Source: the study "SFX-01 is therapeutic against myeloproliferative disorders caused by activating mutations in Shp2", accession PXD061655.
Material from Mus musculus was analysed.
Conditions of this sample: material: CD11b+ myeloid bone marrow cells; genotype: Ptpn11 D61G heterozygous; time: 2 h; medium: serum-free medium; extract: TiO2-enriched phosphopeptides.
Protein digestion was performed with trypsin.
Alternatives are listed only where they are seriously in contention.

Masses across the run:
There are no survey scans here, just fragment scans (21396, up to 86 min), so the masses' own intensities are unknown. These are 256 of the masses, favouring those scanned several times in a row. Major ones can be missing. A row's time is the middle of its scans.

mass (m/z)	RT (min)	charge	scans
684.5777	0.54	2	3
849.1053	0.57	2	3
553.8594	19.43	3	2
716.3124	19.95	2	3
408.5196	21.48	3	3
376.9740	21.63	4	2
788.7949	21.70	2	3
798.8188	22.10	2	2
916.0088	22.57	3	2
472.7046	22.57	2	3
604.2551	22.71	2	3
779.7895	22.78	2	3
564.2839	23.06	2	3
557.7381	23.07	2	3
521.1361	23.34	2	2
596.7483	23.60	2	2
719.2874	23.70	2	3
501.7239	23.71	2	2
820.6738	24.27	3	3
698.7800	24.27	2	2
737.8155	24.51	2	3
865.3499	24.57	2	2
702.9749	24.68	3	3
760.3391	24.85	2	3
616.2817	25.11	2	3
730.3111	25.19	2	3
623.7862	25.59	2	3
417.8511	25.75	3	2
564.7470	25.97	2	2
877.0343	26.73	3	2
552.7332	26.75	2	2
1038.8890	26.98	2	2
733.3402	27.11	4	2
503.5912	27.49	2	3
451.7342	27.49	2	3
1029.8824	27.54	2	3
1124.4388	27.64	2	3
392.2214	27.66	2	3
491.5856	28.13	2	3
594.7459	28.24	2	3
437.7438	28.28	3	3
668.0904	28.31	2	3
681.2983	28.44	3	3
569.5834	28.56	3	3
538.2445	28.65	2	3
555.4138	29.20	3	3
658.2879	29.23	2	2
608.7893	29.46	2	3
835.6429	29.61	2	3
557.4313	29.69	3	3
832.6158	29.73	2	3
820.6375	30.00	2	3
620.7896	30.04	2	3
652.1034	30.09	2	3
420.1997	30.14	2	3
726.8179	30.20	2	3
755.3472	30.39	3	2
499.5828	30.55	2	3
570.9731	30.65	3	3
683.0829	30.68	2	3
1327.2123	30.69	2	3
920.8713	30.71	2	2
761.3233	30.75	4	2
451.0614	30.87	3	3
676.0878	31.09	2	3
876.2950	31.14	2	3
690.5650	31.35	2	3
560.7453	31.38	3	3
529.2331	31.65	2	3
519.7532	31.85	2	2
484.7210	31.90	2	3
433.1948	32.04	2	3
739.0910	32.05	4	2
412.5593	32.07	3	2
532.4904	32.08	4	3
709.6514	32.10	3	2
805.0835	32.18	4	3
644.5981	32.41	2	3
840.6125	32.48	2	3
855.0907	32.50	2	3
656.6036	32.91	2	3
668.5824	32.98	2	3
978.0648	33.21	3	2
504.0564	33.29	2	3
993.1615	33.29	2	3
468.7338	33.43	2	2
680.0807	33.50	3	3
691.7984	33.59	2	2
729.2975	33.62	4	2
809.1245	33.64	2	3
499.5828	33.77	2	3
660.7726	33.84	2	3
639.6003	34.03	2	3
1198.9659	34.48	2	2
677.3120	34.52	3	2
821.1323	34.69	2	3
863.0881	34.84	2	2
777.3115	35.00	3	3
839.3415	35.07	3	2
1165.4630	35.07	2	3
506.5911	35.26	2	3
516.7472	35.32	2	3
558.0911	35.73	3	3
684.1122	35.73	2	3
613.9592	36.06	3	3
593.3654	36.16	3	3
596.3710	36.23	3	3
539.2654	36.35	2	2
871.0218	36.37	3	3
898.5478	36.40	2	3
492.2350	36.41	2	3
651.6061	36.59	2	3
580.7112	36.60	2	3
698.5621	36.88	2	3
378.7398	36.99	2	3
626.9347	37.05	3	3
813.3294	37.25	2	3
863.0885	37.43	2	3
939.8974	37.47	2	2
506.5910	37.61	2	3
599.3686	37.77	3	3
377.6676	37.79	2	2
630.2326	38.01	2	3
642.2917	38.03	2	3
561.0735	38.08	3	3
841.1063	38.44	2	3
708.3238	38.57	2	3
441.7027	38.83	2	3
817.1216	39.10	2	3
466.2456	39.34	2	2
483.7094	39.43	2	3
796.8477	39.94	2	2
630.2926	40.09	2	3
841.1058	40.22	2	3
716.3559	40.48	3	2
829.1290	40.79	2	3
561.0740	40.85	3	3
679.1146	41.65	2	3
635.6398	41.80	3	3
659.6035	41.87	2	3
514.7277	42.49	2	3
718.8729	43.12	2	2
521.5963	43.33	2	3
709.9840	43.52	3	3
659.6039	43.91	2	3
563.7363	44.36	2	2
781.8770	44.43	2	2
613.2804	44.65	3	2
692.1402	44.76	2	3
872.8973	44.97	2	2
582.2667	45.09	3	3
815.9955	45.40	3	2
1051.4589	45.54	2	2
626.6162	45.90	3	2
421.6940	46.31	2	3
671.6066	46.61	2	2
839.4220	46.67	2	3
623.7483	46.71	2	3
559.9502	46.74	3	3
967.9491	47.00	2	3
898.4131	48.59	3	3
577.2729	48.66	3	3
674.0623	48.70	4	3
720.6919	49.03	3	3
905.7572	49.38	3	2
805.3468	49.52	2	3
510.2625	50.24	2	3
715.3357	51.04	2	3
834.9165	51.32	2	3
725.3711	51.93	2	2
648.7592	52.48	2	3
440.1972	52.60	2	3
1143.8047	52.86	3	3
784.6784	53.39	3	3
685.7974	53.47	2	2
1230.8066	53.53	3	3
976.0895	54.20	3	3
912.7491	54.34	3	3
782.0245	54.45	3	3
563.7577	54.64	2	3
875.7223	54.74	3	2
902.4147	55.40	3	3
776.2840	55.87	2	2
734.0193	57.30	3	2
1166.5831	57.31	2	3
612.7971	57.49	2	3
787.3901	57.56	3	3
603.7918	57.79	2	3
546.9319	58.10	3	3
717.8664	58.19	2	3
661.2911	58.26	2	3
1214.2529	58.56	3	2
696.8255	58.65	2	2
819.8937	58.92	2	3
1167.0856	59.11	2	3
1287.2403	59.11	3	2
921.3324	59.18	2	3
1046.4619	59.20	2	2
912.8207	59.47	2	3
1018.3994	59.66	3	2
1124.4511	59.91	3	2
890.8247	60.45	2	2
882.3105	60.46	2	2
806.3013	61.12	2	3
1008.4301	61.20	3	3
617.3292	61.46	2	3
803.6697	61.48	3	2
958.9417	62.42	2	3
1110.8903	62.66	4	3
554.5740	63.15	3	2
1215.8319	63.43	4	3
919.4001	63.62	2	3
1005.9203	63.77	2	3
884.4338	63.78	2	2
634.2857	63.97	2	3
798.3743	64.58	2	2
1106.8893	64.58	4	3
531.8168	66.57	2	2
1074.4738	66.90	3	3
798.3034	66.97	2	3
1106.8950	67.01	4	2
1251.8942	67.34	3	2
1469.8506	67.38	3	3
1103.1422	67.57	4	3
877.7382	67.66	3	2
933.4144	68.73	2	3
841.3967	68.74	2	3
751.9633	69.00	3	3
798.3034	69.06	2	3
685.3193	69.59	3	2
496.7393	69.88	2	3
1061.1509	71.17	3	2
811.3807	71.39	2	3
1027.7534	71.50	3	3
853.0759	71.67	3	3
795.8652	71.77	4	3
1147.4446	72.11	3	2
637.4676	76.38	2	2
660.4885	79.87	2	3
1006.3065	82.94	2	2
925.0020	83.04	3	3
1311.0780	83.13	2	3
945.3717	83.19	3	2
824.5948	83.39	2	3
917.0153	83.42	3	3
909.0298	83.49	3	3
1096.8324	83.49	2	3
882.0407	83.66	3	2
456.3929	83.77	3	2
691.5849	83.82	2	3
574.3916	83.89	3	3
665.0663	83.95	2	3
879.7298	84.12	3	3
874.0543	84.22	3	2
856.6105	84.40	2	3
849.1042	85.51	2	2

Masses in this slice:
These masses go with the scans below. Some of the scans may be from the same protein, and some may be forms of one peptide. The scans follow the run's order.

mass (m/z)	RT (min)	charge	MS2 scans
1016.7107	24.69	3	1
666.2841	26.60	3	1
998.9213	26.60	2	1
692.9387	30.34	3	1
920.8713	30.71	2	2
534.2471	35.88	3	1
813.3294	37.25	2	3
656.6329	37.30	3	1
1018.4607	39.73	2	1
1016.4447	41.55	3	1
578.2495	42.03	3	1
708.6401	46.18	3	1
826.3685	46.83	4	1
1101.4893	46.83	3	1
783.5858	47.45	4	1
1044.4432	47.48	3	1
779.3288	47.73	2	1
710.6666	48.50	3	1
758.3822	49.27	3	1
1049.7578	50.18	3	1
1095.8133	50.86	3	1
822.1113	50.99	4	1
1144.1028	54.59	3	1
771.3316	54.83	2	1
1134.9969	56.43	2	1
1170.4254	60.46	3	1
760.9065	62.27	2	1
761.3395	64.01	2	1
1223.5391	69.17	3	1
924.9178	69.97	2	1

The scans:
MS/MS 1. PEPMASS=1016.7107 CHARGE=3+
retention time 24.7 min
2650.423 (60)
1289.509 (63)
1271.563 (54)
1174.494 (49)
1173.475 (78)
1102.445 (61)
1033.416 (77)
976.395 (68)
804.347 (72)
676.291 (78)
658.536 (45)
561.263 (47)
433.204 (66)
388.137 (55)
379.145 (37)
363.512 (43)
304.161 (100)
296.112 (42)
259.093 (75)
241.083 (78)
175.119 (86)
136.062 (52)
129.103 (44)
Best hit: EKEKEEEEEEEDEDAS(ph)GGDQDQEER
Estimated confidence: highly likely
Next best: n/a
Labelled peaks: 175.119 y1; 241.083 EE-H2O internal; 259.093 EE internal; 304.161 y2; 388.137 EEE internal; 433.204 y3; 561.263 y4; 676.291 y5; 804.347 y6; 976.395 y8; 1033.416 y9; 1102.445 y10-H3PO4; 1173.475 y11-H3PO4

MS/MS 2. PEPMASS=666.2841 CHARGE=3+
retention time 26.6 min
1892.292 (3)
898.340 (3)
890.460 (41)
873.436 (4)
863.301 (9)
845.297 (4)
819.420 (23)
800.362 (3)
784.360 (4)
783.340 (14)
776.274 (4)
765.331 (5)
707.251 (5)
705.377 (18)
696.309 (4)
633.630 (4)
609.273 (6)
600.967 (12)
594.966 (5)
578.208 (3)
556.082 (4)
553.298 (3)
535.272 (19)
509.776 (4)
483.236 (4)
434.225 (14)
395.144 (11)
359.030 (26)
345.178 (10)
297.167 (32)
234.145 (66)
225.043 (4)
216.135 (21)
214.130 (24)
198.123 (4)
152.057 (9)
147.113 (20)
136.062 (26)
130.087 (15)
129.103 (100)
Best hit: RGT(ph)GGS(ph)ESSKANGLTAESK
Estimated confidence: highly likely
Next best: RGT(ph)GGSES(ph)SKANGLTAESK (less likely)
The site of the modification is ambiguous.
Labelled peaks (top candidate): 129.103 y1-H2O; 130.087 y1-NH3; 147.113 y1; 214.130 b2; 216.135 y2-H2O; 234.145 y2; 297.167 b3-H3PO4; 345.178 y3-H2O; 395.144 b3; 434.225 y4; 509.776 y10^2; 535.272 y5; 553.298 y11^2; 578.208 b6-H3PO4; 633.630 precursor-H3PO4^3; 705.377 y7; 707.251 b7-H3PO4; 819.420 y8; 873.436 y9-NH3; 890.460 y9

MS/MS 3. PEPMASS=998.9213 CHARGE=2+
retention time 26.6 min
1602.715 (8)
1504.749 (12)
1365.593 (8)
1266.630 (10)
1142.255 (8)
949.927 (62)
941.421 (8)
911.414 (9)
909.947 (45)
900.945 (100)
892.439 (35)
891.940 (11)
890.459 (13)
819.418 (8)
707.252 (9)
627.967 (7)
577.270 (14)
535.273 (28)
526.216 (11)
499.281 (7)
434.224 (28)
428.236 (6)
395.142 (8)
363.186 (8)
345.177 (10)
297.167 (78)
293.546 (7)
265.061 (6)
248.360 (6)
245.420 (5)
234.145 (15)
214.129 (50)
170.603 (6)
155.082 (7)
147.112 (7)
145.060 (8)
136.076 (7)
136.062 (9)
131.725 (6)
The same neutral mass as scan 2, in a different charge state and at about the same time. Recurring here: scan 2's b2, b3, y1, y2, y4, y5, y8 and y9.
Best hit: RGT(ph)GGS(ph)ESSKANGLTAESK
Estimated confidence: about even
Next best: RGT(ph)GGSES(ph)SKANGLTAESK (less likely); RGT(ph)GGSESS(ph)KANGLTAESK (less likely)
The site of the modification is ambiguous.
Labelled peaks (top candidate): 147.112 y1; 214.129 b2; 234.145 y2; 297.167 b3-H3PO4; 345.177 y3-H2O; 363.186 y3; 395.142 b3; 434.224 y4; 535.273 y5; 707.252 b7-H3PO4; 819.418 y8; 890.459 y9; 949.927 precursor-H3PO4^2; 1602.715 y16

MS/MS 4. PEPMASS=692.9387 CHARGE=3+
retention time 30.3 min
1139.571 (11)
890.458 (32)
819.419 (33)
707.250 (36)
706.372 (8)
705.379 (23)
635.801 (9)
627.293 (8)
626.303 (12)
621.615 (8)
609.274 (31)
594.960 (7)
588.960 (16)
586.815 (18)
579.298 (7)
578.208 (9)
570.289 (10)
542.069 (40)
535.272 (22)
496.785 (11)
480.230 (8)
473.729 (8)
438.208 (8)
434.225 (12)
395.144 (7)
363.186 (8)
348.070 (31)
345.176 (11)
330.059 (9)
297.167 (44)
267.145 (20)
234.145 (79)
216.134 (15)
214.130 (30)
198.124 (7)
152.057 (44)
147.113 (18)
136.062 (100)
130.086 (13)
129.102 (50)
Relative to scan 2, this peptide measures about 79.96 Da heavier. Shared peaks include scan 2's b3, y1, y2, y4, y5, y7, y8 and y9.
Best hit: RGT(ph)GGS(ph)ESS(ph)KANGLTAESK
Estimated confidence: about even
Next best: RGT(ph)GGS(ph)ES(ph)SKANGLTAESK (less likely); RGT(ph)GGSES(ph)S(ph)KANGLTAESK (less likely)
The site of the modification is ambiguous.
Labelled peaks (top candidate): 129.102 y1-H2O; 130.086 y1-NH3; 147.113 y1; 214.130 b2; 216.134 y2-H2O; 234.145 y2; 297.167 b3-H3PO4; 345.176 y3-H2O; 363.186 y3; 395.144 b3; 434.225 y4; 535.272 y5; 578.208 b6-H3PO4; 705.379 y7; 707.250 b7-H3PO4; 819.419 y8; 890.458 y9

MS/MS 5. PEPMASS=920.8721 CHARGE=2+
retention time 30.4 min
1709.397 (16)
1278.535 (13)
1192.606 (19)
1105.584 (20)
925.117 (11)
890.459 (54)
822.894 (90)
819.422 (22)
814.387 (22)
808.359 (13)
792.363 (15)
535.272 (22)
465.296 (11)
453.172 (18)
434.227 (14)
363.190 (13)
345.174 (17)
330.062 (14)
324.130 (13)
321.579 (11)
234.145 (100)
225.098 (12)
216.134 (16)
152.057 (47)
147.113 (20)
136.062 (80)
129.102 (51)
Relative to scan 2, the neutral mass is about 156.10 Da lighter. The peaks in common include that scan's y1, y2, y4, y5, y8 and y9.
Best hit: GT(ph)GGS(ph)ESSKANGLTAESK
Estimated confidence: more likely than not
Next best: GTGGS(ph)ES(ph)SKANGLTAESK (less likely); GT(ph)GGSES(ph)SKANGLTAESK (less likely)
The site of the modification is ambiguous.
Labelled peaks (top candidate): 129.102 y1-H2O; 147.113 y1; 216.134 y2-H2O; 234.145 y2; 345.174 y3-H2O; 363.190 y3; 434.227 y4; 535.272 y5; 819.422 y8; 890.459 y9; 1105.584 y11; 1192.606 y12

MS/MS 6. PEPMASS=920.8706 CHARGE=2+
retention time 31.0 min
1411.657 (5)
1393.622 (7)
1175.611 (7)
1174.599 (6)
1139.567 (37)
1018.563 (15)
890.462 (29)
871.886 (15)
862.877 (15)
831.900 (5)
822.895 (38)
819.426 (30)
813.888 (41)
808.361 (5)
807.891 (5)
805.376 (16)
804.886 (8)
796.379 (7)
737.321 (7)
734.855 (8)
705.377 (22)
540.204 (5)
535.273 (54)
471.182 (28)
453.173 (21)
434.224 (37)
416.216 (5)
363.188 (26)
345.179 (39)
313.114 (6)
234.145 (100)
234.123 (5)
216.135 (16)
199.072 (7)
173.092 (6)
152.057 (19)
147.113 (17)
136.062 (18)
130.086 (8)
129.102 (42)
Best hit: GTGGS(ph)ESS(ph)KANGLTAESK
Estimated confidence: about even
Next best: GTGGS(ph)ES(ph)SKANGLTAESK (less likely); GT(ph)GGSES(ph)SKANGLTAESK (less likely); GT(ph)GGSESS(ph)KANGLTAESK (less likely)
The site of the modification is ambiguous.
Labelled peaks (top candidate): 129.102 y1-H2O; 130.086 y1-NH3; 147.113 y1; 173.092 TA internal; 216.135 y2-H2O; 234.145 y2; 345.179 y3-H2O; 363.188 y3; 416.216 y4-H2O; 434.224 y4; 471.182 b6-H3PO4; 535.273 y5; 705.377 y7; 819.426 y8; 871.886 precursor-H3PO4^2; 890.462 y9; 1018.563 y10; 1174.599 y12-H3PO4; 1175.611 y12-H3PO4 iso1

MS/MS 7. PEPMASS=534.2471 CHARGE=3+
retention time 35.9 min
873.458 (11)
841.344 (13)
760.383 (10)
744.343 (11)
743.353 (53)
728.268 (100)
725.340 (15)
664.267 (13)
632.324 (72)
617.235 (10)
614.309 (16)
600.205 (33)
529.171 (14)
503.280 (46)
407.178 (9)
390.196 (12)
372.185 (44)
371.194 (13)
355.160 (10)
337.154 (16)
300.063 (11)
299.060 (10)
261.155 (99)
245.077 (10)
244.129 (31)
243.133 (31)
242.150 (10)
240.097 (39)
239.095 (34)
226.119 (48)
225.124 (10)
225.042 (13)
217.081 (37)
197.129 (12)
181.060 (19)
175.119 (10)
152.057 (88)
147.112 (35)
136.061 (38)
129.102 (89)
Best hit: DEM(ox)HAQLQELENK
Estimated confidence: almost certain
Next best: n/a
Labelled peaks: 129.102 y1-H2O; 147.112 y1; 217.081 a2; 225.124 EL-H2O internal; 242.150 QL internal; 243.133 EL internal; 244.129 y2-NH3; 245.077 b2; 261.155 y2; 371.194 LQE internal; 372.185 y3-H2O; 390.196 y3; 503.280 y4; 529.171 b4; 600.205 b5; 614.309 y5-H2O; 632.324 y5; 664.267 b6-CH4SO; 728.268 b6; 743.353 y12^2; 760.383 y6; 841.344 b7; 873.458 y7

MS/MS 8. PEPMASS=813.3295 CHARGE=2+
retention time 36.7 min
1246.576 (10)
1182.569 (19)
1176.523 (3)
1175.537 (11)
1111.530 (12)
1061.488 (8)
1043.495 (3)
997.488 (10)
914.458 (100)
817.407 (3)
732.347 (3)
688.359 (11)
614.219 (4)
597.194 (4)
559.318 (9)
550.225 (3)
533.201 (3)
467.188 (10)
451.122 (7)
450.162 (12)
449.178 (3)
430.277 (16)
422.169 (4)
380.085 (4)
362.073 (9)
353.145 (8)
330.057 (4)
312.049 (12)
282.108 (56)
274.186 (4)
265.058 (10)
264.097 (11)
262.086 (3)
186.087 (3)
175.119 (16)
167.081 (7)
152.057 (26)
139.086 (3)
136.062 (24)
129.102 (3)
Best hit: S(ph)PDANM(ox)PEEEGVVR
Estimated confidence: almost certain
Next best: n/a
Labelled peaks: 167.081 b2-H3PO4; 175.119 y1; 186.087 AN internal; 262.086 NM(ox) internal; 265.058 b2; 274.186 y2; 282.108 b3-H3PO4; 353.145 b4-H3PO4; 362.073 b3-H2O; 380.085 b3; 430.277 y4; 451.122 b4; 467.188 b5-H3PO4; 559.318 y5; 614.219 b6-H3PO4; 688.359 y6; 817.407 y7; 914.458 y8; 997.488 y9-CH4SO; 1061.488 y9; 1111.530 y10-CH4SO; 1175.537 y10; 1182.569 y11-CH4SO; 1246.576 y11

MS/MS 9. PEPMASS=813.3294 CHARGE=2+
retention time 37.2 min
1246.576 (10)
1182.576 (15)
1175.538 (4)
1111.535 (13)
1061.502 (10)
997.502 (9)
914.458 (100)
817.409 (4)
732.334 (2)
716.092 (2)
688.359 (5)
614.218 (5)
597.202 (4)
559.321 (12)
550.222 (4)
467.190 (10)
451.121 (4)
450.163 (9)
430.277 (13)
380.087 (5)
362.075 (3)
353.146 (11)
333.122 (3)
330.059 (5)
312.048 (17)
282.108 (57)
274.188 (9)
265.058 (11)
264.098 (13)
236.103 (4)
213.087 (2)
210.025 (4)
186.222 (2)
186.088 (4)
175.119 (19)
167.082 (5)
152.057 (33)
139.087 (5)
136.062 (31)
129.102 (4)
Same precursor as scan 8. The peaks in common include that scan's y4, y5, y6, y7, y8, y9, y10 and y11.
Best hit: S(ph)PDANM(ox)PEEEGVVR
Estimated confidence: almost certain
Next best: n/a
Labelled peaks: 167.082 b2-H3PO4; 175.119 y1; 186.088 AN internal; 213.087 PD internal; 265.058 b2; 274.188 y2; 282.108 b3-H3PO4; 333.122 ANM(ox) internal; 353.146 b4-H3PO4; 362.075 b3-H2O; 380.087 b3; 430.277 y4; 451.121 b4; 467.190 b5-H3PO4; 559.321 y5; 614.218 b6-H3PO4; 688.359 y6; 817.409 y7; 914.458 y8; 997.502 y9-CH4SO; 1061.502 y9; 1111.535 y10-CH4SO; 1175.538 y10; 1182.576 y11-CH4SO; 1246.576 y11

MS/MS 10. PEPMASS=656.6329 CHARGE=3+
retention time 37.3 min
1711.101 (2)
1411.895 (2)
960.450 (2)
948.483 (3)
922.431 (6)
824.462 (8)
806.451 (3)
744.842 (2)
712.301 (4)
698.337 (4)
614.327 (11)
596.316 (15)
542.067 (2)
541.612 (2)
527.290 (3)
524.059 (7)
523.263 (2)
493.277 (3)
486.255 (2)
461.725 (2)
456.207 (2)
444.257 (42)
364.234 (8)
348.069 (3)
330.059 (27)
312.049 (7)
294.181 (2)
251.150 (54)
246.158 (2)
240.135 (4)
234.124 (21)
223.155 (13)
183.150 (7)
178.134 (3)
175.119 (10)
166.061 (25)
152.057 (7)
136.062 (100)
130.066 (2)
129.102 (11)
Best hit: IHIEKDET(ph)PLST(ph)PTAR
Estimated confidence: highly likely
Next best: IHIEKDET(ph)PLS(ph)TPTAR (less likely)
The site of the modification is ambiguous.
Labelled peaks (top candidate): 175.119 y1; 223.155 a2; 246.158 y2; 251.150 b2; 364.234 b3; 444.257 y4; 461.725 y8^2; 486.255 IEKD internal; 493.277 b4; 523.263 b9-H3PO4^2; 527.290 y5-H3PO4; 614.327 y6-H3PO4; 712.301 y6; 824.462 y8-H3PO4; 922.431 y8; 948.483 b8-H3PO4

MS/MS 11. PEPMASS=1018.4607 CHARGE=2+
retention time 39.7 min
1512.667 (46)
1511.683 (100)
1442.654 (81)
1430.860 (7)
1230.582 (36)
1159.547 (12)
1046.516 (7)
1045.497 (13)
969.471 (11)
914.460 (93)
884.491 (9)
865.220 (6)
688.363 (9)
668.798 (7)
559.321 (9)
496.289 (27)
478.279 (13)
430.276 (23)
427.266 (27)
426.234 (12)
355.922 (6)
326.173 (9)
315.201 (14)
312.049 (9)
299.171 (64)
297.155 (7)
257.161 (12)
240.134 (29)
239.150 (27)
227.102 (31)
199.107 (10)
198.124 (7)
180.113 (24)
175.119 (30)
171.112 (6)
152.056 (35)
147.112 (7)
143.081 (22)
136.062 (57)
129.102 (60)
Against scan 8, this peptide measures about 410.26 Da heavier. Recurring here: that scan's y1, y4, y5, y6 and y8.
Best hit: LGQKS(ph)PDANMPEEEGVVR
Estimated confidence: almost certain
Next best: n/a
Labelled peaks: 171.112 b2; 175.119 y1; 199.107 PE-CO internal; 227.102 PE internal; 257.161 y2-NH3; 299.171 b3; 427.266 b4; 430.276 y4; 496.289 b5-H3PO4; 559.321 y5; 688.363 y6; 914.460 y8; 969.471 precursor-H3PO4^2; 1045.497 y9; 1159.547 y10; 1230.582 y11; 1442.654 y13; 1511.683 y14-H3PO4

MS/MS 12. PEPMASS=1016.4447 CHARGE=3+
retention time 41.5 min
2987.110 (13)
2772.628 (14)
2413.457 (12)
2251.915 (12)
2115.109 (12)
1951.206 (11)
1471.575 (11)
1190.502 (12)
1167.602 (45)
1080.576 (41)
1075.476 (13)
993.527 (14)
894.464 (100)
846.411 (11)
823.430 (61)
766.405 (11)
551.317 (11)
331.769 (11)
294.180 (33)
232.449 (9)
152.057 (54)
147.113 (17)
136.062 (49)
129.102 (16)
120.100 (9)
Best hit: LTRYS(ph)QDDNDGGSSSSGASSVAGSQGTVFK at M+2
Estimated confidence: more likely than not
Next best: LT(ph)RYSQDDNDGGSSSSGASSVAGSQGTVFK at M+2 (less likely)
The site of the modification is ambiguous.
Labelled peaks (top candidate): 129.102 y1-H2O; 147.113 y1; 294.180 y2; 551.317 y5; 766.405 y7; 823.430 y8; 846.411 b7-H3PO4; 894.464 y9; 993.527 y10; 1075.476 b9-H3PO4; 1080.576 y11; 1167.602 y12; 1190.502 b10-H3PO4; 1471.575 b13-H2O

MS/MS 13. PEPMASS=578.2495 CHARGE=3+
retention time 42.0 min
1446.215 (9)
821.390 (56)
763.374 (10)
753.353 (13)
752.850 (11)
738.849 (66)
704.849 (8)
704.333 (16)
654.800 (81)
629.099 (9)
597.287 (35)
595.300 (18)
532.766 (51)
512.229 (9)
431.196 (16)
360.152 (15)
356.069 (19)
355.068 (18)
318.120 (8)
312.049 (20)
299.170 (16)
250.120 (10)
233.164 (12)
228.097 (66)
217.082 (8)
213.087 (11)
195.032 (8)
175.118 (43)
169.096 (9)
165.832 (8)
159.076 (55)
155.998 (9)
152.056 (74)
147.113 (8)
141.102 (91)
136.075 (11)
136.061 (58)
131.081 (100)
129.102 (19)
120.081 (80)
Best hit: SAS(ph)VDESRPEFIC(cam)R
Estimated confidence: almost certain
Next best: n/a
Labelled peaks: 120.081 imm F; 131.081 a2; 159.076 b2; 175.118 y1; 217.082 ES internal; 228.097 b3-H3PO4; 318.120 y2-NH3; 532.766 y8^2; 595.300 y4; 597.287 y9^2; 654.800 y10^2; 704.333 y11^2; 738.849 y12-H3PO4^2; 821.390 y6

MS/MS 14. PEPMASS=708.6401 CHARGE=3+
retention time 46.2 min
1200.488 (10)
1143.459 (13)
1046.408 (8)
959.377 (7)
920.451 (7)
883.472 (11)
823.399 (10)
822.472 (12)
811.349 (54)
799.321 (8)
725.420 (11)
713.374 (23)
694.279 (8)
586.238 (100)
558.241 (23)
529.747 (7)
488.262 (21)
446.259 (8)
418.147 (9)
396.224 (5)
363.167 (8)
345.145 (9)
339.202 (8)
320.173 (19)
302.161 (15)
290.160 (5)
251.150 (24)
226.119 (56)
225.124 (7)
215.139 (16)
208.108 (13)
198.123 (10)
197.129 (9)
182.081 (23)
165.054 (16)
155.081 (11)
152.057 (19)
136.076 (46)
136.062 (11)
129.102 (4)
Best hit: HLS(ph)PAPQLGPSSDSHTSYY
Estimated confidence: almost certain
Next best: n/a
Labelled peaks: 136.076 imm Y; 155.081 GP internal; 182.081 y1; 198.123 PQ-CO internal; 226.119 PQ internal; 251.150 b2; 320.173 b3-H3PO4; 339.202 PQL internal; 345.145 y2; 396.224 PQLG internal; 418.147 b3; 488.262 b5-H3PO4; 558.241 a5; 586.238 b5; 713.374 b7-H3PO4; 811.349 b7; 883.472 b9-H3PO4; 959.377 y8; 1046.408 y9; 1143.459 y10; 1200.488 y11

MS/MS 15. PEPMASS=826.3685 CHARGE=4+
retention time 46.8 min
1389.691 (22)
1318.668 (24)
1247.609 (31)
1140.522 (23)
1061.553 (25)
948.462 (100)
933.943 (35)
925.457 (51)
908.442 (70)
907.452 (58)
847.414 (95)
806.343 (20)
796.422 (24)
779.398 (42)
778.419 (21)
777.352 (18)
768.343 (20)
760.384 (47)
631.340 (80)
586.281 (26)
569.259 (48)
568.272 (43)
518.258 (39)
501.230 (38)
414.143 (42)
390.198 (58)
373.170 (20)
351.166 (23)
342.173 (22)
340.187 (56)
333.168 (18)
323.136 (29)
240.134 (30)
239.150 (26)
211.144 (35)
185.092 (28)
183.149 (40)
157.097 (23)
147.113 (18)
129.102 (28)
Best hit: QKEEAPLEPSC(cam)S(ph)PGADHAAGEITSEIQNEK
Estimated confidence: highly likely
Next best: QKEEAPLEPS(ph)C(cam)SPGADHAAGEITSEIQNEK (less likely)
The site of the modification is ambiguous.
Labelled peaks (top candidate): 129.102 y1-H2O; 147.113 y1; 183.149 PL-CO internal; 185.092 b3-NH3^2; 211.144 PL internal; 239.150 b2-H2O; 240.134 b2-NH3; 333.168 b6-H2O^2; 340.187 PLE internal; 342.173 b6^2; 373.170 y3-NH3; 390.198 y3; 501.230 y4-NH3; 518.258 y4; 568.272 b5-H2O; 569.259 b5-NH3; 586.281 b5; 631.340 y5; 760.384 y6; 779.398 b7-NH3; 796.422 b7; 847.414 y7; 907.452 b8-H2O; 908.442 b8-NH3; 925.457 b8; 933.943 y18^2; 948.462 y8; 1061.553 y9; 1140.522 y22-H3PO4^2; 1247.609 y11; 1389.691 y13

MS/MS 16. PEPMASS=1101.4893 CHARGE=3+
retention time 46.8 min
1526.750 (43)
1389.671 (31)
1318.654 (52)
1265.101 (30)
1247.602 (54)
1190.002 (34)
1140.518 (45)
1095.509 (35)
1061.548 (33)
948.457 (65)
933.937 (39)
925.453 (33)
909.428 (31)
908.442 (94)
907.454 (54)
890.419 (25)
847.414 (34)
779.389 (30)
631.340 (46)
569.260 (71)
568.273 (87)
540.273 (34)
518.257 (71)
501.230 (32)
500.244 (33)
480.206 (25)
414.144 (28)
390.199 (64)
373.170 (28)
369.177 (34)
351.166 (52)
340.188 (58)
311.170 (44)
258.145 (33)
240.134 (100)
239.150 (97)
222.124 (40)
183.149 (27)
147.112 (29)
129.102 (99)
The same neutral mass as scan 15, in a different charge state and at about the same time. Shared peaks include scan 15's y4, y5, y7, y8, y9, y11, y13 and y18^2.
Best hit: QKEEAPLEPSC(cam)S(ph)PGADHAAGEITSEIQNEK
Estimated confidence: more likely than not
Next best: QKEEAPLEPS(ph)C(cam)SPGADHAAGEITSEIQNEK (less likely)
The site of the modification is ambiguous.
Labelled peaks (top candidate): 129.102 y1-H2O; 147.112 y1; 239.150 b2-H2O; 240.134 b2-NH3; 258.145 y2-H2O; 340.188 PLE internal; 369.177 b3-NH3; 373.170 y3-NH3; 390.199 y3; 500.244 y4-H2O; 501.230 y4-NH3; 518.257 y4; 568.273 b5-H2O; 569.260 b5-NH3; 631.340 y5; 779.389 b7-NH3; 847.414 y7; 907.454 b8-H2O; 908.442 b8-NH3; 925.453 b8; 933.937 y18^2; 948.457 y8; 1061.548 y9; 1140.518 y22-H3PO4^2; 1247.602 y11; 1318.654 y12; 1389.671 y13; 1526.750 y14

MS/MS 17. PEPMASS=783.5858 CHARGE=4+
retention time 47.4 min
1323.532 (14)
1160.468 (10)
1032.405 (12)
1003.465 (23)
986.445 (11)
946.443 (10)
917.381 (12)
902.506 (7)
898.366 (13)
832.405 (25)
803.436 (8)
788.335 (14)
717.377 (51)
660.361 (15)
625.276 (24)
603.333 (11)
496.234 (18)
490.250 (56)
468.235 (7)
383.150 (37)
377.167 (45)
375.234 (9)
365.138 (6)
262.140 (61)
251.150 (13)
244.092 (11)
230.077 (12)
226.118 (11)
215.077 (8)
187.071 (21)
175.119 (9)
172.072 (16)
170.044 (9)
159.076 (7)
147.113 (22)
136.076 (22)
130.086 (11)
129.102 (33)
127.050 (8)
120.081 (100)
Best hit: MNHLEYEDQYKDDNFGEGNDGGILDDK
Estimated confidence: almost certain
Next best: n/a
Labelled peaks: 120.081 imm F; 129.102 y1-H2O; 130.086 y1-NH3; 136.076 imm Y; 147.113 y1; 159.076 GE-CO internal; 172.072 GN internal; 187.071 GE internal; 230.077 DN internal; 244.092 DQ internal; 251.150 HL internal; 262.140 y2; 365.138 b3-H2O; 377.167 y3; 383.150 b3; 468.235 a4; 490.250 y4; 496.234 b4; 603.333 y5; 625.276 b5; 660.361 y6; 717.377 y7; 788.335 b6; 832.405 y8; 898.366 b14^2; 917.381 b7; 946.443 y9; 1003.465 y10; 1032.405 b8; 1160.468 b9; 1323.532 b10

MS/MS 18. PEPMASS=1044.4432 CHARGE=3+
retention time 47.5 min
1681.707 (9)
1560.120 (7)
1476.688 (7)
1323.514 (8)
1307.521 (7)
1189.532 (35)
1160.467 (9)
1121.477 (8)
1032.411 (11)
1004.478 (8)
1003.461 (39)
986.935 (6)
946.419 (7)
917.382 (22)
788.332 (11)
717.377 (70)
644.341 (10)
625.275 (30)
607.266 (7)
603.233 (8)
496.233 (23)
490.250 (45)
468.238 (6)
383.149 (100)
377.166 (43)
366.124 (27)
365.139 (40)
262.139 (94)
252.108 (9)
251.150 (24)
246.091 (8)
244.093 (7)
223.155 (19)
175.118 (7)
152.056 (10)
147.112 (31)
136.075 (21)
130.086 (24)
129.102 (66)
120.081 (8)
Same neutral mass as scan 17, at another charge and at about the same time. The peaks in common include that scan's b8, b9, y1, y2, y3, y4, y7 and y10.
Best hit: MNHLEYEDQYKDDNFGEGNDGGILDDK
Estimated confidence: almost certain
Next best: n/a
Labelled peaks: 120.081 imm F; 129.102 y1-H2O; 130.086 y1-NH3; 136.075 imm Y; 147.112 y1; 223.155 HL-CO internal; 244.093 DQ internal; 246.091 b2; 251.150 HL internal; 252.108 NH internal; 262.139 y2; 365.139 b3-H2O; 366.124 b3-NH3; 377.166 y3; 383.149 b3; 468.238 a4; 490.250 y4; 496.233 b4; 607.266 b5-H2O; 625.275 b5; 717.377 y7; 788.332 b6; 917.382 b7; 1003.461 y10; 1032.411 b8; 1160.467 b9; 1189.532 y12

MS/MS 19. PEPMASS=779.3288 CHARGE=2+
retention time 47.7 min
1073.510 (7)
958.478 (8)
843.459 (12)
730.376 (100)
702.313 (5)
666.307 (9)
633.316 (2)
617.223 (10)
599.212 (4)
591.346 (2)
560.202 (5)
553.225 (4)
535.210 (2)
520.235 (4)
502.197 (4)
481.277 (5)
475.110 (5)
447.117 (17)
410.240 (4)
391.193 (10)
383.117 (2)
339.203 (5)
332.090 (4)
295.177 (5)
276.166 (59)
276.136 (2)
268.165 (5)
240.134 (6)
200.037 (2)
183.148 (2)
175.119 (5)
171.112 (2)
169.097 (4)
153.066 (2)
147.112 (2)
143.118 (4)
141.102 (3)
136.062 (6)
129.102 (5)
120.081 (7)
Best hit: AVS(ph)M(ox)DDIPIEDTR
Estimated confidence: almost certain
Next best: n/a
Labelled peaks: 143.118 a2; 171.112 b2; 175.119 y1; 240.134 b3-H3PO4; 276.166 y2; 391.193 y3; 502.197 b5-H3PO4; 520.235 y4; 617.223 b6-H3PO4; 633.316 y5; 730.376 y6; 843.459 y7; 958.478 y8; 1073.510 y9

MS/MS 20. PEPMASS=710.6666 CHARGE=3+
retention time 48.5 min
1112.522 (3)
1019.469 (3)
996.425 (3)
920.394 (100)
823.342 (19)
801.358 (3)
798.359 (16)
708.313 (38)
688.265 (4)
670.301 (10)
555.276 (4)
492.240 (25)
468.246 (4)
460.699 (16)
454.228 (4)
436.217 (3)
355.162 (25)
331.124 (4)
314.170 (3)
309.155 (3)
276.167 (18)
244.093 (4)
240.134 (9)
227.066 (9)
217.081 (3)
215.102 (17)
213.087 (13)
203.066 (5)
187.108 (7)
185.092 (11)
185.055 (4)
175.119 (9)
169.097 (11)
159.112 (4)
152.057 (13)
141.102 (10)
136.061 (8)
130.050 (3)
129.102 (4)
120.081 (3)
Best hit: VDVPAADLSDQVPDTDSETR
Estimated confidence: highly likely
Next best: n/a
Labelled peaks: 141.102 PA-CO internal; 169.097 PA internal; 175.119 y1; 185.055 SD-H2O internal; 185.092 PD-CO internal; 187.108 a2; 203.066 SD internal; 213.087 PD internal; 215.102 b2; 217.081 DT internal; 240.134 PAA internal; 244.093 DQ internal; 276.167 y2; 314.170 b3; 331.124 SDQ internal; 355.162 PAAD internal; 460.699 y8^2; 468.246 PAADL internal; 492.240 y4; 555.276 PAADLS internal; 708.313 y6; 823.342 y7; 920.394 y8; 1019.469 y9

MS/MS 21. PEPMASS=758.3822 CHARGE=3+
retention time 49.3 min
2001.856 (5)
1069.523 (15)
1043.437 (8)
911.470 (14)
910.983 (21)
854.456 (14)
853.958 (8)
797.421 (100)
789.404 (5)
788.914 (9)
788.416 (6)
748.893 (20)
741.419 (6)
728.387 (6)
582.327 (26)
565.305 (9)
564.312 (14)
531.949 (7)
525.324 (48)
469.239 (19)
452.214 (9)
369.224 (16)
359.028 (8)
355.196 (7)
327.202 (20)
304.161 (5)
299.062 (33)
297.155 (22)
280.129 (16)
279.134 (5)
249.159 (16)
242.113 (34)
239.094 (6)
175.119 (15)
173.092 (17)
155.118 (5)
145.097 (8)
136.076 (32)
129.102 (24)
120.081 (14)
Best hit: TAS(ph)LNLPPQSTVSSLGDRPPR
Estimated confidence: highly likely
Next best: n/a
Labelled peaks: 145.097 a2; 173.092 b2; 175.119 y1; 242.113 b3-H3PO4; 355.196 b4-H3PO4; 369.224 y3; 469.239 b5-H3PO4; 525.324 y4; 582.327 b6-H3PO4; 748.893 y14^2; 788.416 y15-H2O^2; 788.914 y15-H2O^2 iso1; 797.421 y15^2; 853.958 y16^2; 854.456 y16^2 iso1; 910.983 y17^2

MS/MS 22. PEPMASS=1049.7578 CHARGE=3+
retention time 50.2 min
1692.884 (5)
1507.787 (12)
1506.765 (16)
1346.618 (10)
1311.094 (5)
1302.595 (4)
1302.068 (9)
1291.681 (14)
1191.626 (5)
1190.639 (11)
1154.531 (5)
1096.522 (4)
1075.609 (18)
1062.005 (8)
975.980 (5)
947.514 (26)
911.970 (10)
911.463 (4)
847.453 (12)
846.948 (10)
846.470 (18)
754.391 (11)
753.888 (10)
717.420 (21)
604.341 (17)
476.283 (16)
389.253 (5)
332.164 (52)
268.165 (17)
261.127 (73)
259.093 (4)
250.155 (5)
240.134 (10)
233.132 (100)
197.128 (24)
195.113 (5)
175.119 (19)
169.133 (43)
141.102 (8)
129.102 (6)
Best hit: M(ox)LAES(ph)DDS(ph)GDEESVSQTDKTELQSTLR
Estimated confidence: almost certain
Next best: n/a
Labelled peaks: 175.119 y1; 197.128 b2-CH4SO; 233.132 a2; 259.093 EE internal; 261.127 b2; 268.165 b3-CH4SO; 332.164 b3; 389.253 y3; 476.283 y4; 604.341 y5; 717.420 y6; 753.888 y13^2; 754.391 y13^2 iso1; 846.470 y7; 846.948 y15^2; 847.453 y15^2 iso1; 911.463 y16^2; 947.514 y8; 975.980 y17^2; 1062.005 y19^2; 1075.609 y9; 1096.522 y20-H3PO4^2; 1190.639 y10; 1291.681 y11; 1506.765 y13; 1692.884 y15

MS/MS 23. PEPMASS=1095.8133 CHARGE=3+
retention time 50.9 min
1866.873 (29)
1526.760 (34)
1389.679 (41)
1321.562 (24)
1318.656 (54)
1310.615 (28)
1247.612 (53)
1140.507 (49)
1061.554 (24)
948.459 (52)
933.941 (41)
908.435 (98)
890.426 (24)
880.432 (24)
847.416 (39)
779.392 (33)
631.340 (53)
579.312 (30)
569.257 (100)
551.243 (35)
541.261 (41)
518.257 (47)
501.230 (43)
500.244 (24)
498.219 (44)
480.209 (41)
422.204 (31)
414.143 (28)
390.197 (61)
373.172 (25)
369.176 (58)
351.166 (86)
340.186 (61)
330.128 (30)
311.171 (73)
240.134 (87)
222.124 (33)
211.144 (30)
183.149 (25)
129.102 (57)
Relative to scan 15, this peptide measures about 17.03 Da lighter. Recurring here: scan 15's y4, y5, y7, y8, y9, y11, y13 and y18^2. Moved by the same mass: scan 15's b5 to 569.257, b7 to 779.392, b8 to 908.435.
Best hit: (pyro)-QKEEAPLEPSC(cam)S(ph)PGADHAAGEITSEIQNEK
Estimated confidence: more likely than not
Next best: (pyro)-QKEEAPLEPS(ph)C(cam)SPGADHAAGEITSEIQNEK (less likely)
The site of the modification is ambiguous.
Labelled peaks (top candidate): 129.102 y1-H2O; 183.149 PL-CO internal; 211.144 PL internal; 222.124 b2-H2O; 240.134 b2; 330.128 EEA internal; 340.186 PLE internal; 351.166 b3-H2O; 369.176 b3; 373.172 y3-NH3; 390.197 y3; 480.209 b4-H2O; 498.219 b4; 500.244 y4-H2O; 501.230 y4-NH3; 518.257 y4; 541.261 a5; 551.243 b5-H2O; 569.257 b5; 631.340 y5; 779.392 b7; 847.416 y7; 890.426 b8-H2O; 908.435 b8; 933.941 y18^2; 948.459 y8; 1061.554 y9; 1140.507 y22-H3PO4^2; 1247.612 y11; 1318.656 y12; 1321.562 b12-H3PO4; 1389.679 y13; 1866.873 y18

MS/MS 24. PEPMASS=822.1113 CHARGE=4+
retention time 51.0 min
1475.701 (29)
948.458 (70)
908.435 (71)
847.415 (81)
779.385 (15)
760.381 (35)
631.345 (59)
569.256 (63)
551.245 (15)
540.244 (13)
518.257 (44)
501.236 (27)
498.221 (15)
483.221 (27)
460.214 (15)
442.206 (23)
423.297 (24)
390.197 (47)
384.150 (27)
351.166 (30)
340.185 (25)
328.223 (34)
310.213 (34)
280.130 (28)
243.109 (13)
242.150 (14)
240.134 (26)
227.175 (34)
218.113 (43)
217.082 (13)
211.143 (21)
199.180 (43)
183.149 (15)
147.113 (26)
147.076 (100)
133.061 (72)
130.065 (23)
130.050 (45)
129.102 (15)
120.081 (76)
Compared with scan 15, this peptide measures about 17.03 Da lighter. Recurring here: that scan's y1, y3, y4, y5, y6, y7 and y8. Moved by the same mass: that scan's b5 to 569.256, b7 to 779.385, b8 to 908.435.
Best hit: (pyro)-QKEEAPLEPSC(cam)S(ph)PGADHAAGEITSEIQNEK
Estimated confidence: more likely than not
Next best: (pyro)-QKEEAPLEPS(ph)C(cam)SPGADHAAGEITSEIQNEK (less likely)
The site of the modification is ambiguous.
Labelled peaks (top candidate): 129.102 y1-H2O; 147.113 y1; 183.149 PL-CO internal; 211.143 PL internal; 217.082 SE internal; 240.134 b2; 242.150 IQ internal; 243.109 QN internal; 340.185 PLE internal; 351.166 b3-H2O; 390.197 y3; 498.221 b4; 501.236 y4-NH3; 518.257 y4; 551.245 b5-H2O; 569.256 b5; 631.345 y5; 760.381 y6; 779.385 b7; 847.415 y7; 908.435 b8; 948.458 y8

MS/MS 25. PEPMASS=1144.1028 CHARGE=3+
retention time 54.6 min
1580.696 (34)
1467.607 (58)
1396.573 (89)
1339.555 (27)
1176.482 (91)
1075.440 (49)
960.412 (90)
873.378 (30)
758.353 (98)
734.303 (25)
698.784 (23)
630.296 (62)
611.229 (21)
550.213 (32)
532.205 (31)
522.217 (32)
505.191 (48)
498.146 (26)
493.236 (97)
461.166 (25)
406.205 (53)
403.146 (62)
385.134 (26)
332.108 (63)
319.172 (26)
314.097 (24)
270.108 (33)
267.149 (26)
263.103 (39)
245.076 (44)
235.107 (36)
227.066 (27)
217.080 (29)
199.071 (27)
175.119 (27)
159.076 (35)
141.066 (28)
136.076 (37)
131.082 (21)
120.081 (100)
Best hit: ASEDFFGSSSGYSS(ph)EDDLAGYTDSDQHSSGSR at M+2
Estimated confidence: less likely
Next best: ASEDFFGSSSGYS(ph)SEDDLAGYTDSDQHSSGSR at M+2 (less likely); ASEDFFGSS(ph)SGYSSEDDLAGYTDSDQHSSGSR at M+2 (less likely); ASEDFFGS(ph)SSGYSSEDDLAGYTDSDQHSSGSR at M+2 (less likely)
The site of the modification is ambiguous.
Labelled peaks (top candidate): 120.081 imm F; 131.082 a2; 136.076 imm Y; 141.066 b2-H2O; 159.076 b2; 175.119 y1; 199.071 SE-H2O internal; 217.080 SE internal; 227.066 ED-H2O internal; 235.107 DF-CO internal; 245.076 ED internal; 263.103 DF internal; 270.108 b3-H2O; 314.097 SED-H2O internal; 319.172 y3; 332.108 SED internal; 385.134 b4-H2O; 403.146 b4; 406.205 y4; 493.236 y5; 522.217 a5; 532.205 b5-H2O; 550.213 b5; 630.296 y6; 698.784 y13^2; 734.303 y14^2; 758.353 y7; 873.378 y8; 960.412 y9; 1075.440 y10; 1176.482 y11; 1339.555 y12; 1396.573 y13; 1467.607 y14; 1580.696 y15

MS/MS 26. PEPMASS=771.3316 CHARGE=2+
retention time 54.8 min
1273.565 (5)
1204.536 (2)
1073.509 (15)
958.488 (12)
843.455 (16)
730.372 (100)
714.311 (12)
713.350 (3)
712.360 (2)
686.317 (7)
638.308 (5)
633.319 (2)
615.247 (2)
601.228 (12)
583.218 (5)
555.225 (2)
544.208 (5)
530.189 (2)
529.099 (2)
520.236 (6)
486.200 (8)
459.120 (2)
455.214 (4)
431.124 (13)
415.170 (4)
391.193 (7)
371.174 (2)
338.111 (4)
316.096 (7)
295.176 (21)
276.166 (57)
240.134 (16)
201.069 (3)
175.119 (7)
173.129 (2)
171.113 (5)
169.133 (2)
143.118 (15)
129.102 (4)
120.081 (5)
Compared with scan 19, this peptide measures about 15.99 Da lighter. Shared peaks include that scan's y2, y3, y4, y5, y6, y7, y8 and y9.
Best hit: AVS(ph)MDDIPIEDTR
Estimated confidence: almost certain
Next best: n/a
Labelled peaks: 143.118 a2; 171.113 b2; 175.119 y1; 240.134 b3-H3PO4; 276.166 y2; 338.111 b3; 371.174 b4-H3PO4; 391.193 y3; 455.214 PIED internal; 486.200 b5-H3PO4; 520.236 y4; 529.099 S(ph)MDD internal; 601.228 b6-H3PO4; 633.319 y5; 712.360 y6-H2O; 713.350 y6-NH3; 714.311 b7-H3PO4; 730.372 y6; 843.455 y7; 958.488 y8; 1073.509 y9; 1273.565 y11-H3PO4

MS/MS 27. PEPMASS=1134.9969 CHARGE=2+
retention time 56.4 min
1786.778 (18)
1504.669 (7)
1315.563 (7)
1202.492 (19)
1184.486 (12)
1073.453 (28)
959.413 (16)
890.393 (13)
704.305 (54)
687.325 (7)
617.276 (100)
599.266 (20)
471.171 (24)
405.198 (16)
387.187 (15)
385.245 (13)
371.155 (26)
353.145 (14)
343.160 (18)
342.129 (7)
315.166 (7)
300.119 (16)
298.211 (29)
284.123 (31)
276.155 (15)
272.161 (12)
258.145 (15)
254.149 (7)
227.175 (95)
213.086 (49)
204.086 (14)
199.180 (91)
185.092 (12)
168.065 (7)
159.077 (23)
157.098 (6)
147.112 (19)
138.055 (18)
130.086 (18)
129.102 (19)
Best hit: LLASPDASTLENS(ph)WSPDEEK
Estimated confidence: almost certain
Next best: n/a
Labelled peaks: 129.102 y1-H2O; 130.086 y1-NH3; 147.112 y1; 157.098 SP-CO internal; 159.077 AS internal; 185.092 SP internal; 199.180 a2; 213.086 PD internal; 227.175 b2; 254.149 LAS-H2O internal; 258.145 y2-H2O; 272.161 LAS internal; 276.155 y2; 284.123 PDA internal; 298.211 b3; 300.119 SPD internal; 342.129 PDE internal; 371.155 ASPD internal; 385.245 b4; 387.187 y3-H2O; 405.198 y3; 471.171 PDEE internal; 599.266 y5-H2O; 617.276 y5; 704.305 y6; 890.393 y7; 959.413 y8-H3PO4; 1073.453 y9-H3PO4; 1202.492 y10-H3PO4; 1315.563 y11-H3PO4; 1786.778 y16-H3PO4

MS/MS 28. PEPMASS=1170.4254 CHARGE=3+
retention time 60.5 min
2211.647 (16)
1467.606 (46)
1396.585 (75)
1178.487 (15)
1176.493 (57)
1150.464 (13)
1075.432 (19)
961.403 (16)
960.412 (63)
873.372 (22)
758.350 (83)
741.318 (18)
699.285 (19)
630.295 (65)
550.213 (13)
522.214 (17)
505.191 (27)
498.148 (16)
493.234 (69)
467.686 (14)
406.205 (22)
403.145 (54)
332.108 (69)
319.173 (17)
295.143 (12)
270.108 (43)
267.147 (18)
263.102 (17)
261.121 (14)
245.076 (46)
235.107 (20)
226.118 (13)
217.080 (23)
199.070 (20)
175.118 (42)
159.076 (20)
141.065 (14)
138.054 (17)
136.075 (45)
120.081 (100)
Best hit: ASEDFFGS(ph)SSGYSS(ph)EDDLAGYTDSDQHSSGSR at M+1
Estimated confidence: less likely
Next best: ASEDFFGS(ph)SSGYS(ph)SEDDLAGYTDSDQHSSGSR at M+1 (less likely); ASEDFFGSS(ph)SGYSS(ph)EDDLAGYTDSDQHSSGSR at M+1 (less likely); ASEDFFGSS(ph)SGYS(ph)SEDDLAGYTDSDQHSSGSR at M+1 (less likely)
The site of the modification is ambiguous.
Labelled peaks (top candidate): 120.081 imm F; 136.075 imm Y; 141.065 b2-H2O; 159.076 b2; 175.118 y1; 199.070 SE-H2O internal; 217.080 SE internal; 235.107 DF-CO internal; 245.076 ED internal; 263.102 DF internal; 267.147 FF-CO internal; 270.108 b3-H2O; 295.143 FF internal; 319.173 y3; 332.108 SED internal; 403.145 b4; 406.205 y4; 493.234 y5; 550.213 b5; 630.295 y6; 741.318 y7-NH3; 758.350 y7; 873.372 y8; 960.412 y9; 961.403 y18-H2O^2; 1075.432 y10; 1176.493 y11; 1396.585 y13; 1467.606 y14

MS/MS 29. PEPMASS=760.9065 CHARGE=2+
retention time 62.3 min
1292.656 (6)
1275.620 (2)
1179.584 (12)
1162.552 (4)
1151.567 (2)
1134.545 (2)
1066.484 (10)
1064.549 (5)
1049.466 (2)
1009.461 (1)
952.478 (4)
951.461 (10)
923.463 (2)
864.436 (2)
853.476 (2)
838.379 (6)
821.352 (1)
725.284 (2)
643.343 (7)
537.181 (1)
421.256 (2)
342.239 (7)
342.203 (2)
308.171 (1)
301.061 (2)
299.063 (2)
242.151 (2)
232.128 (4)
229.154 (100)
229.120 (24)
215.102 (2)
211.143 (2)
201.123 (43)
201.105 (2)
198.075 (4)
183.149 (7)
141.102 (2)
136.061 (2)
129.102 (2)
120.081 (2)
Best hit: DILSSNNQHGILPL
Estimated confidence: highly likely
Next best: n/a
Labelled peaks: 201.123 a2; 211.143 y2-H2O; 229.120 b2; 229.154 y2; 308.171 HGI internal; 342.203 b3; 342.239 y3; 421.256 HGIL internal; 1009.461 b9; 1049.466 b10-NH3; 1066.484 b10; 1162.552 b11-NH3; 1179.584 b11; 1275.620 b12-NH3; 1292.656 b12

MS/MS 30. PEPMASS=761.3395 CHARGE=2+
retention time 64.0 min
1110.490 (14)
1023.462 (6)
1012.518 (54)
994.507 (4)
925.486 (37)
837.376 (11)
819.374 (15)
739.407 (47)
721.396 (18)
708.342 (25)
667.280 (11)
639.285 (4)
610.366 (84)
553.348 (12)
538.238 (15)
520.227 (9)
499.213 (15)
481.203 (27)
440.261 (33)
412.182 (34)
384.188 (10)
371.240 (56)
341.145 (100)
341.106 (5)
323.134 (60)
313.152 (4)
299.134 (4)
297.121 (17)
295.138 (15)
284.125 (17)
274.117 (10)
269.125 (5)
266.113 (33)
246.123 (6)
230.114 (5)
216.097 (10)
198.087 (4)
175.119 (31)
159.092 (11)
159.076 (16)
Best hit: (pyro)-QATGASWEGLS(ph)PVR
Estimated confidence: almost certain
Next best: n/a
Labelled peaks: 159.076 TG internal; 159.092 imm W; 175.119 y1; 198.087 GAS-H2O internal; 216.097 GAS internal; 230.114 ATG internal; 246.123 SW-CO internal; 266.113 b3-H2O; 274.117 SW internal; 284.125 b3; 313.152 a4; 323.134 b4-H2O; 341.145 b4; 371.240 y3; 384.188 a5; 412.182 b5; 440.261 y4-H3PO4; 481.203 b6-H2O; 499.213 b6; 520.227 y4-H2O; 538.238 y4; 553.348 y5-H3PO4; 610.366 y6-H3PO4; 667.280 b7-H2O; 708.342 y6; 739.407 y7-H3PO4; 819.374 y7-H2O; 925.486 y8-H3PO4; 1012.518 y9-H3PO4; 1023.462 y8; 1110.490 y9

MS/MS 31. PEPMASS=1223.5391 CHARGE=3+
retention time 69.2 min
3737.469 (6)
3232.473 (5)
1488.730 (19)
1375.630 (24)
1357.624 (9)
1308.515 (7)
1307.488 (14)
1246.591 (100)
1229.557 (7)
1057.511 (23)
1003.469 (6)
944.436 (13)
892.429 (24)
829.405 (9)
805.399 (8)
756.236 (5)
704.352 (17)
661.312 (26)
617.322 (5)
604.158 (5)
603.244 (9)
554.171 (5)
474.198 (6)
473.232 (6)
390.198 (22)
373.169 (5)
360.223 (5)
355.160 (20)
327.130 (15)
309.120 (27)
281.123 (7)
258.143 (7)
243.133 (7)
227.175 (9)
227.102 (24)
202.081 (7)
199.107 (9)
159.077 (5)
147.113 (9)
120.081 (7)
Best hit: EGS(ph)AFEDDDM(ox)LVSTSASNLLLEPEQSTSNLNEK at M+2
Estimated confidence: about even
Next best: EGSAFEDDDM(ox)LVSTSAS(ph)NLLLEPEQSTSNLNEK at M+2 (less likely); EGSAFEDDDM(ox)LVSTS(ph)ASNLLLEPEQSTSNLNEK at M+2 (less likely); EGSAFEDDDM(ox)LVS(ph)TSASNLLLEPEQSTSNLNEK at M+2 (less likely)
The site of the modification is ambiguous.
Labelled peaks (top candidate): 120.081 imm F; 147.113 y1; 159.077 a2; 199.107 EP-CO internal; 202.081 SN internal; 227.102 EP internal; 227.175 LL internal; 243.133 LE internal; 258.143 y2-H2O; 327.130 b4-H3PO4; 355.160 PEQ internal; 373.169 y3-NH3; 390.198 y3; 474.198 b5-H3PO4; 554.171 b5-H2O; 603.244 b6-H3PO4; 617.322 y5; 704.352 y6; 805.399 y7; 892.429 y8; 1003.469 y9-NH3; 1229.557 y11-NH3; 1246.591 y11; 1307.488 b12-H3PO4; 1357.624 y12-H2O; 1375.630 y12; 1488.730 y13

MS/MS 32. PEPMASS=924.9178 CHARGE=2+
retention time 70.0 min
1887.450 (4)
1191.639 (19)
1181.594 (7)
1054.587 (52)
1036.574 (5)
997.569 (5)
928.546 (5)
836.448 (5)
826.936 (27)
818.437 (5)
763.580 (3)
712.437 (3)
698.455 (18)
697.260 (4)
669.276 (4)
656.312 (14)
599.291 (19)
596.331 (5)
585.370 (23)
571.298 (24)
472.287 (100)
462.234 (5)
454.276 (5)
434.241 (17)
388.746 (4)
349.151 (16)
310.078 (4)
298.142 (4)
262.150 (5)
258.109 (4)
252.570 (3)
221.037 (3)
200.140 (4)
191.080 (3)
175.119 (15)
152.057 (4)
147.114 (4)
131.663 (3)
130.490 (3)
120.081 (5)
Best hit: (pyro)-QPAS(ph)LHGS(ph)TELLPLSR
Estimated confidence: almost certain
Next best: n/a
Labelled peaks: 175.119 y1; 191.080 b2-H2O; 262.150 y2; 349.151 b4-H3PO4; 454.276 y4-H2O; 462.234 b5-H3PO4; 472.287 y4; 585.370 y5; 596.331 y11-H3PO4^2; 599.291 b6-H3PO4; 656.312 b7-H3PO4; 698.455 y6; 928.546 y8; 997.569 y9-H3PO4; 1054.587 y10-H3PO4; 1191.639 y11-H3PO4

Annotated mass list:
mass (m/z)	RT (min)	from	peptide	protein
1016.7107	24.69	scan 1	EKEKEEEEEEEDEDAS(ph)GGDQDQEER	Rad21
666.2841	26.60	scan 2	RGT(ph)GGS(ph)ESSKANGLTAESK (site uncertain)	Sun2
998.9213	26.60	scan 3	RGT(ph)GGS(ph)ESSKANGLTAESK (site uncertain)	Sun2
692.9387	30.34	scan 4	RGT(ph)GGS(ph)ESS(ph)KANGLTAESK (site uncertain)	Sun2
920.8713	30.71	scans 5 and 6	GT(ph)GGS(ph)ESSKANGLTAESK (site uncertain)	Sun2
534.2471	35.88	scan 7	DEM(ox)HAQLQELENK	Sun2
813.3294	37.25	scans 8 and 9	S(ph)PDANM(ox)PEEEGVVR	Rcsd1
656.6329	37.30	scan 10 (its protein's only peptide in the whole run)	IHIEKDET(ph)PLST(ph)PTAR (site uncertain)	Dach1 (rests on one peptide)
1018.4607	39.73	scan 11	LGQKS(ph)PDANMPEEEGVVR	Rcsd1
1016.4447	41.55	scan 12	LTRYS(ph)QDDNDGGSSSSGASSVAGSQGTVFK at M+2 (site uncertain)	Sun2
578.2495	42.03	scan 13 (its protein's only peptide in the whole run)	SAS(ph)VDESRPEFIC(cam)R	Atg2b (rests on one peptide)
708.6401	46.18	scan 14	HLS(ph)PAPQLGPSSDSHTSYY	Sun2
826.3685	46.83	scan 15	QKEEAPLEPSC(cam)S(ph)PGADHAAGEITSEIQNEK (site uncertain)	Rcsd1
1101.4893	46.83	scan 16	QKEEAPLEPSC(cam)S(ph)PGADHAAGEITSEIQNEK (site uncertain)	Rcsd1
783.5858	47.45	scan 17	MNHLEYEDQYKDDNFGEGNDGGILDDK	Rad21
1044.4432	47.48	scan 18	MNHLEYEDQYKDDNFGEGNDGGILDDK	Rad21
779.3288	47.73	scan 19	AVS(ph)M(ox)DDIPIEDTR	Rcsd1
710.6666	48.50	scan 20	VDVPAADLSDQVPDTDSETR	C3
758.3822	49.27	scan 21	TAS(ph)LNLPPQSTVSSLGDRPPR	Rin3
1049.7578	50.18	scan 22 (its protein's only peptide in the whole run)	M(ox)LAES(ph)DDS(ph)GDEESVSQTDKTELQSTLR	Osbp (rests on one peptide)
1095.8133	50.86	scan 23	(pyro)-QKEEAPLEPSC(cam)S(ph)PGADHAAGEITSEIQNEK (site uncertain)	Rcsd1
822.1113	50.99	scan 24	(pyro)-QKEEAPLEPSC(cam)S(ph)PGADHAAGEITSEIQNEK (site uncertain)	Rcsd1
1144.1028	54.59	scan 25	ASEDFFGSSSGYSS(ph)EDDLAGYTDSDQHSSGSR at M+2 (only a guess)	Sun2, if the peptide is right
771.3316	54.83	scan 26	AVS(ph)MDDIPIEDTR	Rcsd1
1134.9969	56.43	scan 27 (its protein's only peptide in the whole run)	LLASPDASTLENS(ph)WSPDEEK	Tcirg1 (rests on one peptide)
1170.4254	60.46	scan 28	ASEDFFGS(ph)SSGYSS(ph)EDDLAGYTDSDQHSSGSR at M+1 (only a guess)	Sun2, if the peptide is right
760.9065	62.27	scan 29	DILSSNNQHGILPL	C3
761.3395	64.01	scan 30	(pyro)-QATGASWEGLS(ph)PVR	Rin3
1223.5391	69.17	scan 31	EGS(ph)AFEDDDM(ox)LVSTSASNLLLEPEQSTSNLNEK at M+2 (site uncertain)	Rad21
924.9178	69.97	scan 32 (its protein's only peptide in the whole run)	(pyro)-QPAS(ph)LHGS(ph)TELLPLSR	Rabep2 (rests on one peptide)

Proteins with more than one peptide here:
- Scans 1, 17, 18 and 31: 3 peptides of Double-strand-break repair protein rad21 homolog (Rad21, Q61550). These scans cover residues 173-232 and 534-558 of its 635 residues.
- Scans 2, 3, 4, 5, 6, 7, 12 and 14: 5 peptides of SUN domain-containing protein 2 (Sun2, Q8BJS4). These scans cover residues 8-37, 53-71, 115-133 and 493-505 of its 731 residues. Scans 25 and 28 may belong here too.
- Scans 8, 9, 11, 15, 16, 19, 23, 24 and 26: 4 peptides of CapZ-interacting protein (Rcsd1, Q3UZA1). These scans cover residues 329-346 and 369-411 of its 412 residues.
- Scans 20 and 29: 2 peptides of Complement C3 (C3, P01027). These scans cover residues 179-192 and 960-979 of its 1663 residues.
- Scans 21 and 30: 2 peptides of Ras and Rab interactor 3 (Rin3, P59729). These scans cover residues 409-429 and 491-504 of its 980 residues.